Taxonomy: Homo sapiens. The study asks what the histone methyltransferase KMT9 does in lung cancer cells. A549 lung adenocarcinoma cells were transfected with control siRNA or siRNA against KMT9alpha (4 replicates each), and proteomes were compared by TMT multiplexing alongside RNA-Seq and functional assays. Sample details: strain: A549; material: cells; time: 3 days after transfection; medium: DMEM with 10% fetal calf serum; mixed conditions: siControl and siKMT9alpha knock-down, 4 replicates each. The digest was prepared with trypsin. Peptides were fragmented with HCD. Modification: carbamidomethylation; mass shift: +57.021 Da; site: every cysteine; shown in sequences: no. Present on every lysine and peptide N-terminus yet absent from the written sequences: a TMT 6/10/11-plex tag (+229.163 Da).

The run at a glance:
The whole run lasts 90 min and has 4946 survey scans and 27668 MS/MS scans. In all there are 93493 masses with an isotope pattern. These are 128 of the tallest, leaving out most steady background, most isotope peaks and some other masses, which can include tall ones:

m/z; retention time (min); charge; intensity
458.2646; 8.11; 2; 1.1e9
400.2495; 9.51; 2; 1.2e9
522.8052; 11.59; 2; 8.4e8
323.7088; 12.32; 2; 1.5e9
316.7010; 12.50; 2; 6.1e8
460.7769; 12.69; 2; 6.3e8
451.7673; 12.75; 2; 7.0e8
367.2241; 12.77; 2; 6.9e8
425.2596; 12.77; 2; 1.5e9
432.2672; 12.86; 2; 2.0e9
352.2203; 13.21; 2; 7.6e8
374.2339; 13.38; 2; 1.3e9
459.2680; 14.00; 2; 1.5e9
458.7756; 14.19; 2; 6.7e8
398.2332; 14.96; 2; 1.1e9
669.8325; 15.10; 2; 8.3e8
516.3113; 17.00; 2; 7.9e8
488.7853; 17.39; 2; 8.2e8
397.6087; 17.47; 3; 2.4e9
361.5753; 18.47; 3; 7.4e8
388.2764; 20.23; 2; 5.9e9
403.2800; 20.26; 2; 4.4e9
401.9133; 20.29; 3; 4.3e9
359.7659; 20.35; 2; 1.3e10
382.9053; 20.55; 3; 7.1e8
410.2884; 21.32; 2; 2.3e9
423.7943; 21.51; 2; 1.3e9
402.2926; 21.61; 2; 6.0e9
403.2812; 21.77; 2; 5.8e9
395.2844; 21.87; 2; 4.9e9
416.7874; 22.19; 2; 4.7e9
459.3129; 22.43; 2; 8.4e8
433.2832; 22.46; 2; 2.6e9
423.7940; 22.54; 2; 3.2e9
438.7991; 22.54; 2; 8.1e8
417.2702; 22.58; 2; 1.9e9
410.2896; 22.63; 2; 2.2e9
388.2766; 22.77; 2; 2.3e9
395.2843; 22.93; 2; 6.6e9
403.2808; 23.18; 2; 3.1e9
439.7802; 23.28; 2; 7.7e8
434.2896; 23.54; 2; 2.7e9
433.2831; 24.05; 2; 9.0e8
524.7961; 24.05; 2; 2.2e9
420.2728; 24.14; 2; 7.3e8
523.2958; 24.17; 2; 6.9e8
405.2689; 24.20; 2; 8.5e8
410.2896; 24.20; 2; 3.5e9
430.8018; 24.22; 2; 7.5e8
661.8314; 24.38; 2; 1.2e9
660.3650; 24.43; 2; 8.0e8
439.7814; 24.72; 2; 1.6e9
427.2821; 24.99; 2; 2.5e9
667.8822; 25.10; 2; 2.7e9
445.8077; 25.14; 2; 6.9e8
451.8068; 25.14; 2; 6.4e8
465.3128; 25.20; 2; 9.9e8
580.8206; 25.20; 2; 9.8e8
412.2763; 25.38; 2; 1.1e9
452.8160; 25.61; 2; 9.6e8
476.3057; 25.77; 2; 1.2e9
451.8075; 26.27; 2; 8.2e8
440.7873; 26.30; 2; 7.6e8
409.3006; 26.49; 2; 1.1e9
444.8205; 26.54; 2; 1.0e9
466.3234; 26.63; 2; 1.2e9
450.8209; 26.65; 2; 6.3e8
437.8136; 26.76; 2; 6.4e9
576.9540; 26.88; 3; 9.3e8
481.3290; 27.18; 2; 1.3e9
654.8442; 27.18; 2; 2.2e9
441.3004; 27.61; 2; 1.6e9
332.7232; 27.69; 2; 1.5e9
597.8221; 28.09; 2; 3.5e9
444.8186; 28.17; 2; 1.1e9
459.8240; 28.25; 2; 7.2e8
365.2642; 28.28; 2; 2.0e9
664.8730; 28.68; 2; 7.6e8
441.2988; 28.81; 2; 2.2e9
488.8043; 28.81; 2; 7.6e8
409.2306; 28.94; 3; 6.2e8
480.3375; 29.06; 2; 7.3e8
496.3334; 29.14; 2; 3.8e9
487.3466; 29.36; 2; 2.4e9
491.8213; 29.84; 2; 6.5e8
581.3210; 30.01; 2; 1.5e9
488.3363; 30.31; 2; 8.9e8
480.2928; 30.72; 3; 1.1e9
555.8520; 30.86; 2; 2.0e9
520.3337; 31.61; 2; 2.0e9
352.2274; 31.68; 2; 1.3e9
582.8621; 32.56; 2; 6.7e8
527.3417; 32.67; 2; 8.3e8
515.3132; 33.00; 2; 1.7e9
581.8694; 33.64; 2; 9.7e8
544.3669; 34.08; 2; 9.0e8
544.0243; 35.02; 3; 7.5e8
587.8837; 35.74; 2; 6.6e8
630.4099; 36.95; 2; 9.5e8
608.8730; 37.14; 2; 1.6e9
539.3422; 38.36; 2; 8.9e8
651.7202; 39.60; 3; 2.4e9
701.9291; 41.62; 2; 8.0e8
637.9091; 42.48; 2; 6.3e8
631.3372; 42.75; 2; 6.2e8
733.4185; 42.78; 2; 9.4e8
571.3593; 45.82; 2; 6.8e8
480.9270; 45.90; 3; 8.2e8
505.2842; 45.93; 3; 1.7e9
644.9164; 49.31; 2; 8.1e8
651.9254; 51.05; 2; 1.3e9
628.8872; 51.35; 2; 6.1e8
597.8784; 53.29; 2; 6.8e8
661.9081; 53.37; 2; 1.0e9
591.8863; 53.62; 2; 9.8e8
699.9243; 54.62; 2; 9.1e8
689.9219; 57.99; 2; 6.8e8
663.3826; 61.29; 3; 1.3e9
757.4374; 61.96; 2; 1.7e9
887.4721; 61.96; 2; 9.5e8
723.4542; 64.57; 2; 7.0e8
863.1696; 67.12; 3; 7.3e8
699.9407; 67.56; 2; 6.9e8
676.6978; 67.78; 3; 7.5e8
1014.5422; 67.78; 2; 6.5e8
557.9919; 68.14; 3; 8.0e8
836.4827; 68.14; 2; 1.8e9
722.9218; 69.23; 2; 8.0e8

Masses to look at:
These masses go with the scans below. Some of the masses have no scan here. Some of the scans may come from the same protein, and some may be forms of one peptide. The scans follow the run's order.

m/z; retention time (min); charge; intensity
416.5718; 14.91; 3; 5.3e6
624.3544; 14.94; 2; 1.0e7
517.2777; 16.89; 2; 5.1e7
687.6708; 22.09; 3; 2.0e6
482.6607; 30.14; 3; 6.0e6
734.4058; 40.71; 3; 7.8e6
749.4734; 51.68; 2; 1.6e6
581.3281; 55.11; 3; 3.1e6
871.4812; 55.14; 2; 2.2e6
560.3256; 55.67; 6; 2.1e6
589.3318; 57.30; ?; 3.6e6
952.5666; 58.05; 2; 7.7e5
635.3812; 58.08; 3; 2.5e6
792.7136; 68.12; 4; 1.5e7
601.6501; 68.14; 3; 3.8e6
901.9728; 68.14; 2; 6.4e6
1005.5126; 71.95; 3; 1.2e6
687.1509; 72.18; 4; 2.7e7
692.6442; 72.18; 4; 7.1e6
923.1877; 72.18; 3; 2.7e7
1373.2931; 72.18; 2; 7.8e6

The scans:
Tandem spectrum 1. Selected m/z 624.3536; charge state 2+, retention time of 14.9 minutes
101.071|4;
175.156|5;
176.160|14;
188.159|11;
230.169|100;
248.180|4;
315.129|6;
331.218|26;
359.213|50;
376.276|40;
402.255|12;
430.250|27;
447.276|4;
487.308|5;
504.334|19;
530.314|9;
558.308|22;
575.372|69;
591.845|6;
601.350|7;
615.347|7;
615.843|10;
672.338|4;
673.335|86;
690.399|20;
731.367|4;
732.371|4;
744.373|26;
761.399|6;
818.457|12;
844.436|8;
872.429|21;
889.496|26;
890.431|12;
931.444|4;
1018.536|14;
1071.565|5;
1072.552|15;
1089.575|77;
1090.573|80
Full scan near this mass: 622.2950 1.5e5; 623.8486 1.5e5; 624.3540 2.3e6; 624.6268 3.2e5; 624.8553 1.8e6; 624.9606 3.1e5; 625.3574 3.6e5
Proposed peptides:
#1 EAQDAQK: 99%
Source protein: Programmed cell death protein 2-like (PDCD2L, Q9BRP1)
Peak identities: immonium Q (101.071); whole tag (230.169); internal-AQD (315.129); a1 (331.218); b1 (359.213); y1 (376.276); a2 (402.255); b2 (430.250); y2-NH3 (487.308); y2 (504.334); a3 (530.314); b3 (558.308); y3 (575.372); p-H2O²⁺ (615.347); p-NH3²⁺ (615.843); b4 (673.335); y4 (690.399); b5 (744.373); y5 (818.457); a6 (844.436); b6 (872.429); y6 (889.496)

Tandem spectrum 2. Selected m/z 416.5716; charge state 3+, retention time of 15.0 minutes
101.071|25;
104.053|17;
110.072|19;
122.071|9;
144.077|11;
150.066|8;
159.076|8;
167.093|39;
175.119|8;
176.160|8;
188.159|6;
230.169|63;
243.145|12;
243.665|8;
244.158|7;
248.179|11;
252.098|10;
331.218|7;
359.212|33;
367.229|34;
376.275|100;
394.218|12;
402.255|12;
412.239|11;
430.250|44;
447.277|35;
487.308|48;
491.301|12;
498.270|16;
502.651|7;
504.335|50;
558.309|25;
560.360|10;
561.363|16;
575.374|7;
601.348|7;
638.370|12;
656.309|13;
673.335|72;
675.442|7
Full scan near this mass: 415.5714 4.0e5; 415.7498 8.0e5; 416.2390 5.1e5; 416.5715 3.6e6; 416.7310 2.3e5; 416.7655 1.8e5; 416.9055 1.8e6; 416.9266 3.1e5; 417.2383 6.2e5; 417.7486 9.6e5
Same neutral mass as scan 1, at another charge and at about the same time. Shared peaks include scan 1's b1, b2, b3, b4, y1, y2 and y3.
Proposed peptides:
#1 EAQDAQK: 99%
Source protein: Programmed cell death protein 2-like (PDCD2L, Q9BRP1)
Peak identities: immonium Q (101.071); whole tag (230.169); y2-NH3²⁺ (244.158); a1 (331.218); b1 (359.212); y1 (376.275); a2 (402.255); b2-H2O (412.239); b2 (430.250); y2-NH3 (487.308); y2 (504.335); b3 (558.309); y3 (575.374); b4-NH3 (656.309); b4 (673.335)

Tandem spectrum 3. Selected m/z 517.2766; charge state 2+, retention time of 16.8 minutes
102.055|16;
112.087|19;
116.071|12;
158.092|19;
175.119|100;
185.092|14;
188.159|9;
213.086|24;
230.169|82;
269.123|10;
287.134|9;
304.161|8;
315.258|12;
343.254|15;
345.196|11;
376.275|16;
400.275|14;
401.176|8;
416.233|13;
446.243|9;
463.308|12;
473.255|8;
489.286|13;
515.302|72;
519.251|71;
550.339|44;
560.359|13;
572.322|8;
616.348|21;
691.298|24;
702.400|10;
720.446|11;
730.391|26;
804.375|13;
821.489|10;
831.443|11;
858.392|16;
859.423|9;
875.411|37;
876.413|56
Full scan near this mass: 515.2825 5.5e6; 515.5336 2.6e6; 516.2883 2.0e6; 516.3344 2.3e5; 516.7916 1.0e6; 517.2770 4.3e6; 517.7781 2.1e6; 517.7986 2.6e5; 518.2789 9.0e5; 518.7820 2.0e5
Proposed peptides:
#1 LGDTNER: 99%
Source protein: Large ribosomal subunit protein bL17m (MRPL17, Q9NRX2)
Peak identities: immonium E (102.055); immonium R-NH3 (112.087); y1-NH3 (158.092); y1 (175.119); whole tag (230.169); y2-NH3 (287.134); y2 (304.161); a1 (315.258); b1 (343.254); b2 (400.275); y3-NH3 (401.176); b3 (515.302); y4 (519.251); b4 (616.348); y6 (691.298); a5 (702.400); b5 (730.391)

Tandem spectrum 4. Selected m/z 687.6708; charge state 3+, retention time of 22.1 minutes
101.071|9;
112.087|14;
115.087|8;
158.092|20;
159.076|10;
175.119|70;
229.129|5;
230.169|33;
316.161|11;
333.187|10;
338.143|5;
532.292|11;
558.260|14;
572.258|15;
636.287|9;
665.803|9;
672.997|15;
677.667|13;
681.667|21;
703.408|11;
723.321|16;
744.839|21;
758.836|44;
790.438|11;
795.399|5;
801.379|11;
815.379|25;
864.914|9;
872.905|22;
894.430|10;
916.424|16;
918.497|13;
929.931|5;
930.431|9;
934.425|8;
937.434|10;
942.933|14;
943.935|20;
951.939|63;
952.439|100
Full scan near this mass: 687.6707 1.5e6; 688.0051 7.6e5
Proposed peptides:
#1 SSQTSGTNEQSSAIVSAR with a sodium ion in place of a proton (+21.982 Da) (unlocalised): 40%
Source protein: General vesicular transport factor p115 (USO1, O60763), if the peptide is right
Peak identities: immonium Q (101.071); immonium R-NH3 (112.087); y1-NH3 (158.092); y1 (175.119); y2-NH3 (229.129); whole tag (230.169); y3-NH3 (316.161); y3 (333.187); b3 (532.292); p-H2O³⁺ (681.667); y7 (703.408); y8 (790.438); y17²⁺ (872.905); y9 (918.497)

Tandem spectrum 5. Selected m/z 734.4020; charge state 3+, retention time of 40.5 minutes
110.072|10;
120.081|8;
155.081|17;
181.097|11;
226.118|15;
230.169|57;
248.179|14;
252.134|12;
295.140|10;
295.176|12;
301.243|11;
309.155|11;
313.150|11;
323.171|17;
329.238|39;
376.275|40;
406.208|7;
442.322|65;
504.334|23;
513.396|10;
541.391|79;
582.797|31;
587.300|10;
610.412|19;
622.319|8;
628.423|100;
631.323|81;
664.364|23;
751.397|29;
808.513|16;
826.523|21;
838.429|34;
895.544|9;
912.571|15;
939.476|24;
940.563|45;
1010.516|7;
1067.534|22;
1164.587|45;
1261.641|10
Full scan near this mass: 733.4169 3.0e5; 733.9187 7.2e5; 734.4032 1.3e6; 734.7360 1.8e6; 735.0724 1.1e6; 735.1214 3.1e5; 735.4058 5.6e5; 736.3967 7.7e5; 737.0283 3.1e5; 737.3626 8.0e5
Proposed peptides:
#1 VLVSPTNPPGATSSCQK: 99%
Source protein: General vesicular transport factor p115 (USO1, O60763)
Peak identities: internal-PG (155.081); internal-PGA (226.118); whole tag (230.169); internal-PPG (252.134); internal-PTN-H2O (295.140); a1 (301.243); internal-NPP (309.155); internal-PTN (313.150); internal-PPGA (323.171); b1 (329.238); y1 (376.275); b2 (442.322); y2 (504.334); a3 (513.396); b3 (541.391); y9²⁺ (582.797); y15³⁺ (587.300); b4-H2O (610.412); y10-H2O²⁺ (622.319); b4 (628.423); y10²⁺ (631.323); y3 (664.364); y4 (751.397); b6-H2O (808.513); b6 (826.523); y5 (838.429); a7 (912.571); y6 (939.476); b7 (940.563); y7 (1010.516); y8 (1067.534); y9 (1164.587); y10 (1261.641)

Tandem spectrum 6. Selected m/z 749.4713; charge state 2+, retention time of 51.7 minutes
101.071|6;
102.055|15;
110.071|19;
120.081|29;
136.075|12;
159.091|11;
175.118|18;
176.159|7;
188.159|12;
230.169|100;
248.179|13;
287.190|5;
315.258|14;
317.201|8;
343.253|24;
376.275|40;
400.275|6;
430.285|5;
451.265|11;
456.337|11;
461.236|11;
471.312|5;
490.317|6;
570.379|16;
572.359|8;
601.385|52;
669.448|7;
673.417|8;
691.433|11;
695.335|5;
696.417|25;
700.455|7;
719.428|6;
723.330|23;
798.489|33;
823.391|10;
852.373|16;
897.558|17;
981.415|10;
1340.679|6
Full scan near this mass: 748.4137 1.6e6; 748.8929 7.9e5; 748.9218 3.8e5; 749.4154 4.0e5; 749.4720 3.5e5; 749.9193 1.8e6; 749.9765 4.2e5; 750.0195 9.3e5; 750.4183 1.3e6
Proposed peptides:
#1 LLNVEVPQK: 99%
Source protein: Inner centromere protein (INCENP, Q9NQS7)
Peak identities: immonium Q (101.071); immonium E (102.055); whole tag (230.169); a1 (315.258); b1 (343.253); y1 (376.275); b2 (456.337); b3 (570.379); y3 (601.385); b4 (669.448); y4 (700.455); b5 (798.489); b6 (897.558)

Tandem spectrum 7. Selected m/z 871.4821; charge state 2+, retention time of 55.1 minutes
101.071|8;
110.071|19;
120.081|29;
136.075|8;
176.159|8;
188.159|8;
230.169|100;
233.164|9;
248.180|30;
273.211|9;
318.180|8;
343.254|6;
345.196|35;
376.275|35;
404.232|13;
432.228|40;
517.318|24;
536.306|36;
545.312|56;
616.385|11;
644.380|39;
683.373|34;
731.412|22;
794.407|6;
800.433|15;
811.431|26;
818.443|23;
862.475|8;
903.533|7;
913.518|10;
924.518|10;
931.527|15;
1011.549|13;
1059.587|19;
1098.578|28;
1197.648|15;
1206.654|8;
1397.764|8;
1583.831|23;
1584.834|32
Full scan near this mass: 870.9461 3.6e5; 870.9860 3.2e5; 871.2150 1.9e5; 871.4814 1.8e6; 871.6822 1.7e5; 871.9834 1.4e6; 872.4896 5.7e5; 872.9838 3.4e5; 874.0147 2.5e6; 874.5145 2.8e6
Proposed peptides:
#1 DSLVSSLQFCK: 99%
Source protein: Cleavage and polyadenylation specificity factor subunit 2 (CPSF2, Q9P2I0)
Peak identities: immonium Q (101.071); immonium F (120.081); whole tag (230.169); b1 (345.196); y1 (376.275); a2 (404.232); b2 (432.228); a3 (517.318); y2 (536.306); b3 (545.312); a4 (616.385); b4 (644.380); y3 (683.373); b5 (731.412); y4-NH3 (794.407); b6-H2O (800.433); y4 (811.431); b6 (818.443); p-H2O²⁺ (862.475); a7 (903.533); b7-H2O (913.518); y5 (924.518); b7 (931.527); y6 (1011.549); b8 (1059.587); y7 (1098.578); y8 (1197.648); b9 (1206.654); y10 (1397.764)

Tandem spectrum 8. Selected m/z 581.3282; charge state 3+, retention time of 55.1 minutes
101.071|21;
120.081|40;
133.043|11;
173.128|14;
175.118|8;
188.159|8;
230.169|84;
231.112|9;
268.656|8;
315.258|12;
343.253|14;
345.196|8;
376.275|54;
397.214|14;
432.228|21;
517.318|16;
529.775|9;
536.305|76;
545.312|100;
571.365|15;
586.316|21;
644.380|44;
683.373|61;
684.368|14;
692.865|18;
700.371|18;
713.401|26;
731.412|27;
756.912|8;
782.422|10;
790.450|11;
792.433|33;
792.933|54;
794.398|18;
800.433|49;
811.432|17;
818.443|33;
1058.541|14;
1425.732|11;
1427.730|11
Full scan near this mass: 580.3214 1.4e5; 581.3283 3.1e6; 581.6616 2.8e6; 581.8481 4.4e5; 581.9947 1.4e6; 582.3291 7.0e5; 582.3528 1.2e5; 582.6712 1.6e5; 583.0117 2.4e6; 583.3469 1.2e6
Same neutral mass as scan 7, in a different charge state and at about the same time. The peaks in common include that scan's b3, b4, b5, b6, y1, y2, y3 and y4.
Proposed peptides:
#1 DSLVSSLQFCK: 90%
Source protein: Cleavage and polyadenylation specificity factor subunit 2 (CPSF2, Q9P2I0)
Peak identities: immonium Q (101.071); immonium F (120.081); immonium C(cam) (133.043); whole tag (230.169); y2²⁺ (268.656); b1 (345.196); y1 (376.275); b2 (432.228); a3 (517.318); y2 (536.305); b3 (545.312); b4 (644.380); y3 (683.373); b5-H2O (713.401); b5 (731.412); a6 (790.450); y4-NH3 (794.398); b6-H2O (800.433); y4 (811.432); b6 (818.443)

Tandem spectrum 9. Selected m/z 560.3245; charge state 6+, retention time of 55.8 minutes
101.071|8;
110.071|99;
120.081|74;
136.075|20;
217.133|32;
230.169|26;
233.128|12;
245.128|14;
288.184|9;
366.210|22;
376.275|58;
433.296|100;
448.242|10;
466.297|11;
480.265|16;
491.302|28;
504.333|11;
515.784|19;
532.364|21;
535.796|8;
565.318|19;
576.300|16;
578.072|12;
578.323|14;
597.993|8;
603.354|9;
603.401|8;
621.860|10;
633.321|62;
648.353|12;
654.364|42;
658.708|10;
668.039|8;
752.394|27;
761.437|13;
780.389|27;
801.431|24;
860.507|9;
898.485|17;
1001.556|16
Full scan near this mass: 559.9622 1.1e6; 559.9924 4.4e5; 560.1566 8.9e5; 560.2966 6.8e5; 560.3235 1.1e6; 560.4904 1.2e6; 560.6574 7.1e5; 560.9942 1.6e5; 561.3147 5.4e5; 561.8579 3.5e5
Proposed peptides:
#1 HVHQIDAVLLSHPDPLHLGALPYAVGK at M+1: 99%
Source protein: Cleavage and polyadenylation specificity factor subunit 2 (CPSF2, Q9P2I0)
Peak identities: immonium Q (101.071); immonium H (110.071); immonium Y (136.075); whole tag (230.169); b4²⁺ (366.210); y1 (376.275); y2 (433.296); b2 (466.297); b6²⁺ (480.265); b7²⁺ (515.784); y3 (532.364); b8²⁺ (565.318); b14³⁺ (597.993); b3 (603.354); y4 (603.401); b9²⁺ (621.860); b16³⁺ (668.039); b16²⁺ (1001.556)

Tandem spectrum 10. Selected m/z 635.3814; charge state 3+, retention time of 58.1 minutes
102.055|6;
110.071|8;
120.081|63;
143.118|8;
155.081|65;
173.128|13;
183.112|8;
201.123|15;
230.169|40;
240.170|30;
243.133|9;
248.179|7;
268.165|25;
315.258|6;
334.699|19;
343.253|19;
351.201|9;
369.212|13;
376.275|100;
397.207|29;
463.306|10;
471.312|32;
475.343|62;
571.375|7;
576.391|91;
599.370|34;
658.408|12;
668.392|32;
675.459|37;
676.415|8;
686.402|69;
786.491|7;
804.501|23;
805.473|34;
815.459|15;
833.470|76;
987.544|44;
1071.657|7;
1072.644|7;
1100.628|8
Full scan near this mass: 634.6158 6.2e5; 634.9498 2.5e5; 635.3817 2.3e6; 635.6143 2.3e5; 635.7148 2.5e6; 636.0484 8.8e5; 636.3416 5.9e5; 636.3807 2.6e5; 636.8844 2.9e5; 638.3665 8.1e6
Proposed peptides:
#1 LQQSFPGIEVTVK: 99%
Source protein: Ribonuclease H2 subunit A (RNASEH2A, O75792)
Peak identities: immonium E (102.055); immonium F (120.081); internal-PG (155.081); internal-VT-CO (173.128); internal-VT-H2O (183.112); internal-VT (201.123); whole tag (230.169); internal-IE (243.133); internal-PGI (268.165); a1 (315.258); b1 (343.253); y1 (376.275); internal-PGIE (397.207); b2 (471.312); y2 (475.343); a3 (571.375); y3 (576.391); b3 (599.370); a4 (658.408); b4-H2O (668.392); y4 (675.459); b4 (686.402); y5-H2O (786.491); y5 (804.501); a5 (805.473); b5-H2O (815.459); b5 (833.470); b7 (987.544); y8 (1071.657); b8 (1100.628)

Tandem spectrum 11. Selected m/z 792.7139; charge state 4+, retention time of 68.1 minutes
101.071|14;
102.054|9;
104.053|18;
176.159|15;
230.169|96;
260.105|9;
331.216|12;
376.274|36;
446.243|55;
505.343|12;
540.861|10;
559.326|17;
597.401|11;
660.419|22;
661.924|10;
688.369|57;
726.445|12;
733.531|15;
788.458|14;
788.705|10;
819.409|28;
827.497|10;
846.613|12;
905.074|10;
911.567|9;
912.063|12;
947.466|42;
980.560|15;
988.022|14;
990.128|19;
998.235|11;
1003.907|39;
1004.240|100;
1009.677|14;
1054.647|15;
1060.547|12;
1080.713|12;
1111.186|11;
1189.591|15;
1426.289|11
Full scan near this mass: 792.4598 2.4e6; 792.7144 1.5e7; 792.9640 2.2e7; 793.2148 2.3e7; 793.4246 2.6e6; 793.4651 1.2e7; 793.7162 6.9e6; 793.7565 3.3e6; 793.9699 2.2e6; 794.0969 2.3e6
Proposed peptides:
#1 TDLEMQIEGLKEELAYLKK: 99%
Source protein: Keratin, type I cytoskeletal 19 (KRT19, P08727) (or a close relative)
Peak identities: immonium Q (101.071); immonium E (102.054); immonium M (104.053); whole tag (230.169); internal-MQ (260.105); b1 (331.216); y1 (376.274); b2 (446.243); y4²⁺ (505.343); y5²⁺ (540.861); b3 (559.326); y6²⁺ (597.401); y11³⁺ (660.419); y7²⁺ (661.924); b4 (688.369); y8²⁺ (726.445); y2 (733.531); p-NH3⁴⁺ (788.458); p-NH3⁴⁺ M+1 (788.705); b5 (819.409); y15³⁺ (827.497); y3 (846.613); y9²⁺ (905.074); b6 (947.466); b13²⁺ (988.022); y11²⁺ (990.128); y4 (1009.677); y12²⁺ (1054.647); b7 (1060.547); y5 (1080.713); y13²⁺ (1111.186); b8 (1189.591)

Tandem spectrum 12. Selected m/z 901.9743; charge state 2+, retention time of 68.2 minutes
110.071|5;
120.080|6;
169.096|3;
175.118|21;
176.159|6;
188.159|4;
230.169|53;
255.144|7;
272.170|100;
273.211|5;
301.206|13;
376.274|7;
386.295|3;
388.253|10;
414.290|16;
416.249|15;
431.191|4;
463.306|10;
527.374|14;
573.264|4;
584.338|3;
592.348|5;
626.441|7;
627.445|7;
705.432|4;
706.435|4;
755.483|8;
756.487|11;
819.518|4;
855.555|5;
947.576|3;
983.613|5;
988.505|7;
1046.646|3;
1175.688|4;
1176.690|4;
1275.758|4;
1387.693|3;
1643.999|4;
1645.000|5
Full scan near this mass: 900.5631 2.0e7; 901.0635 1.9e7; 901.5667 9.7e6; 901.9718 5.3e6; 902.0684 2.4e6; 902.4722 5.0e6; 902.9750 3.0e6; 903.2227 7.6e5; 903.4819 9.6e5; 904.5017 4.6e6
Proposed peptides:
#1 WPAAGFELPAFDPR: 90%
Source protein: Bifunctional polynucleotide phosphatase/kinase (PNKP, Q96T60)
Peak identities: immonium F (120.080); internal-PA (169.096); y1 (175.118); whole tag (230.169); y2-NH3 (255.144); y2 (272.170); a1 (388.253); b1 (416.249); internal-PAFD (431.191); internal-PAAGFE (573.264); b3 (584.338); b7 (988.505); y13 (1387.693)
Looks chimeric with: ALLVEVQLLESK, charge 2, m/z 900.56; its peaks: y1 (376.274); b2 (414.290); y2 (463.306); b3 (527.374); y3 (592.348); b4 (626.441); y4 (705.432); b5 (755.483)

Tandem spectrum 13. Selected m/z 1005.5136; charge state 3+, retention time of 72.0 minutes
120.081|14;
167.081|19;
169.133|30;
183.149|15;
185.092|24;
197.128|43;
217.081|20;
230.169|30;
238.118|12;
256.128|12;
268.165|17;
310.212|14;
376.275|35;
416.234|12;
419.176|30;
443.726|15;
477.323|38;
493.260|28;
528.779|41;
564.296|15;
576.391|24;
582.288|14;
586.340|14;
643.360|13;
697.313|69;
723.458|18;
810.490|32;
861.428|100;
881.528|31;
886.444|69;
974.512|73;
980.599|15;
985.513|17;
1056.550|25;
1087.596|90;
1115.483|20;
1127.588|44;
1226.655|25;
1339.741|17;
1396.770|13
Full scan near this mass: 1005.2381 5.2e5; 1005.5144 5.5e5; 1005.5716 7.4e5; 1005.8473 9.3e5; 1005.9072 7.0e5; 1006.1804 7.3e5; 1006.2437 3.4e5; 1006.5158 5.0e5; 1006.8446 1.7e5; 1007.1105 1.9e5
Proposed peptides:
#1 VSSWGDLLPVLTPSAFPPSTAQDPSES: 60%
Source protein: Ribosome assembly protein METTL17, mitochondrial (METTL17, Q9H7H0), if the peptide is right
Peak identities: immonium F (120.081); y2-H2O (217.081); whole tag (230.169); internal-PSA-H2O (238.118); internal-PSA (256.128); internal-LPV (310.212); y4 (419.176); internal-PPSTAQ (582.288); b6 (861.428); b7 (974.512); b8 (1087.596); y11 (1115.483)

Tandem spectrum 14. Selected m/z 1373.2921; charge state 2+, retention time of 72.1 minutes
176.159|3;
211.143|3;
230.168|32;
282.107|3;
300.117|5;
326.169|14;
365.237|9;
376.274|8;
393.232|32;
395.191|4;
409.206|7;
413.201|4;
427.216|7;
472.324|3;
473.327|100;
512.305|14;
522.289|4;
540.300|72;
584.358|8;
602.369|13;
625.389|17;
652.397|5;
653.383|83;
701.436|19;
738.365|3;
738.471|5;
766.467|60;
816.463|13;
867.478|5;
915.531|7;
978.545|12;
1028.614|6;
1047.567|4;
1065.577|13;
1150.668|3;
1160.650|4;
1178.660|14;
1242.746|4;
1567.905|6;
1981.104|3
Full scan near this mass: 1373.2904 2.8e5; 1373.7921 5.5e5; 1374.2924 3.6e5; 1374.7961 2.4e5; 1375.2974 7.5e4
Proposed peptides:
#1 YFILPDSLPLDTLLVDVEPK: 99%
Source protein: Small nuclear ribonucleoprotein Sm D1 (SNRPD1, P62314)
Peak identities: internal-LP (211.143); whole tag (230.168); internal-PDS-H2O (282.107); internal-PDS (300.117); internal-LPD (326.169); a1 (365.237); y1 (376.274); b1 (393.232); internal-LPDS (413.201); internal-PLDT (427.216); y2 (473.327); a2 (512.305); b2-H2O (522.289); b2 (540.300); y3-H2O (584.358); y3 (602.369); a3 (625.389); b3 (653.383); y4 (701.436); a4 (738.471); b4 (766.467); y5 (816.463); y6 (915.531); b6 (978.545); y7 (1028.614); b7-H2O (1047.567); b7 (1065.577); a8 (1150.668); b8-H2O (1160.650); b8 (1178.660); y9 (1242.746); y12 (1567.905)

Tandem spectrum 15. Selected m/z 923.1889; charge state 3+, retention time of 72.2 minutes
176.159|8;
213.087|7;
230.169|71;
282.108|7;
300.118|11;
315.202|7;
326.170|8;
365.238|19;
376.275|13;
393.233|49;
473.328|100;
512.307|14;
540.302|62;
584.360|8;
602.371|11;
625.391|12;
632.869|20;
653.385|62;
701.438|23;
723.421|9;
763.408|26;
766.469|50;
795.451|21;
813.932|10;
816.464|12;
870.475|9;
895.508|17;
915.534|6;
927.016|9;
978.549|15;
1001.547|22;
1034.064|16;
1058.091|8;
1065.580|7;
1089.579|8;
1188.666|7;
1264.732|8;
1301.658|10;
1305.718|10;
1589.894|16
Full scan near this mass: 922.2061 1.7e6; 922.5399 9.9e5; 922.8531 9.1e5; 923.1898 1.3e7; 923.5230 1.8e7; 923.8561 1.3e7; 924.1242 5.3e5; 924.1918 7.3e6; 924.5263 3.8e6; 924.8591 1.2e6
Proposed peptides: unassigned

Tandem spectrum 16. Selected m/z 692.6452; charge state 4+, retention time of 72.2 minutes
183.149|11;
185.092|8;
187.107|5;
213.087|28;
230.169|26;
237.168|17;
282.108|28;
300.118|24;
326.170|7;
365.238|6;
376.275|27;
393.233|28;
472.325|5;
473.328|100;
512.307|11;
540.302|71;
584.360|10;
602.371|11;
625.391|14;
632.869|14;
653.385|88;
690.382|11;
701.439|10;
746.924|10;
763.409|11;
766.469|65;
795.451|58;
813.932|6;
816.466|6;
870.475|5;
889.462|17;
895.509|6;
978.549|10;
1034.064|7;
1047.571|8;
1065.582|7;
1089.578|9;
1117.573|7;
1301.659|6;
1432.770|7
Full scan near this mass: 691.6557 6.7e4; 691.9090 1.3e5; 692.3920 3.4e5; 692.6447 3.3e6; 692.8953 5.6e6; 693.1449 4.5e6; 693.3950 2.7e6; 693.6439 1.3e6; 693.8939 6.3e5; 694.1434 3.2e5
Compared with scan 14, the neutral mass is about 21.98 Da heavier. Shared peaks include scan 14's b3, b4, b6, b7, y1, y2, y3 and y4.
Proposed peptides:
#1 YFILPDSLPLDTLLVDVEPK and a sodium ion in place of a proton (+21.982 Da), position not fixed by the fragments: 90%
Source protein: Small nuclear ribonucleoprotein Sm D1 (SNRPD1, P62314)
Peak identities: internal-PD-CO (185.092); internal-PD (213.087); whole tag (230.169); y2²⁺ (237.168); internal-PDS-H2O (282.108); internal-PDS (300.118); internal-LPD (326.170); a1 (365.238); y1 (376.275); b1 (393.233); y2 (473.328); a2 (512.307); b2 (540.302); y3-H2O (584.360); y3 (602.371); a3 (625.391); y9²⁺ (632.869); b3 (653.385); y10²⁺ (690.382); y4 (701.439); y11²⁺ (746.924); b4 (766.469); y12²⁺ (795.451); y14²⁺ (895.509); b6 (978.549); b7-H2O (1047.571); b7 (1065.582)

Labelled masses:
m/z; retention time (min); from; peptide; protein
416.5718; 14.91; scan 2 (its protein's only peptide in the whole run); EAQDAQK; PDCD2L (rests on one peptide)
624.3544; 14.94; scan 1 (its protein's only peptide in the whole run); EAQDAQK; PDCD2L (rests on one peptide)
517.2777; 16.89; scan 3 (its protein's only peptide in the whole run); LGDTNER; MRPL17 (rests on one peptide)
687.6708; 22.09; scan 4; SSQTSGTNEQSSAIVSAR with a sodium ion in place of a proton (+21.982 Da) (unlocalised) (only a guess); USO1, if the peptide is right
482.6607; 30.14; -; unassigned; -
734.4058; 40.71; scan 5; VLVSPTNPPGATSSCQK; USO1
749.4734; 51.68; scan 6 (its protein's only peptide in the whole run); LLNVEVPQK; INCENP (rests on one peptide)
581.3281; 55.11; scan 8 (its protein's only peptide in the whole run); DSLVSSLQFCK; CPSF2 (rests on one peptide)
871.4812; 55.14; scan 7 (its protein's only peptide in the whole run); DSLVSSLQFCK; CPSF2 (rests on one peptide)
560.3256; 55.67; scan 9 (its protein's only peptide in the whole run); HVHQIDAVLLSHPDPLHLGALPYAVGK at M+1; CPSF2 (rests on one peptide)
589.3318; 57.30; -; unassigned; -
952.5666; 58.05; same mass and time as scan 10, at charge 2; LQQSFPGIEVTVK; RNASEH2A
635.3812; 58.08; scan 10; LQQSFPGIEVTVK; RNASEH2A
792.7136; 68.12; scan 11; TDLEMQIEGLKEELAYLKK; KRT19 (or a close relative)
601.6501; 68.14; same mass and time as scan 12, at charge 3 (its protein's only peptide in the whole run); WPAAGFELPAFDPR; PNKP (rests on one peptide)
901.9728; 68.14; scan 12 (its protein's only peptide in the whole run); WPAAGFELPAFDPR; PNKP (rests on one peptide)
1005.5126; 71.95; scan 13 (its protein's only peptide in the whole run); VSSWGDLLPVLTPSAFPPSTAQDPSES (uncertain); METTL17, if the peptide is right (rests on one peptide)
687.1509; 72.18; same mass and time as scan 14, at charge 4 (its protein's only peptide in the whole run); YFILPDSLPLDTLLVDVEPK; SNRPD1 (rests on one peptide)
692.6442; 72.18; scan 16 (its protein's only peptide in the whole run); YFILPDSLPLDTLLVDVEPK and a sodium ion in place of a proton (+21.982 Da), position not fixed by the fragments; SNRPD1 (rests on one peptide)
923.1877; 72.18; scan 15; unassigned; -
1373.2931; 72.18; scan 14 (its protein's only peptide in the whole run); YFILPDSLPLDTLLVDVEPK; SNRPD1 (rests on one peptide)

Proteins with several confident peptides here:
- Scans 7, 8 and 9: 2 peptides of Cleavage and polyadenylation specificity factor subunit 2 (CPSF2, Q9P2I0). These scans cover residues 51-77 and 612-622 of its 782 residues.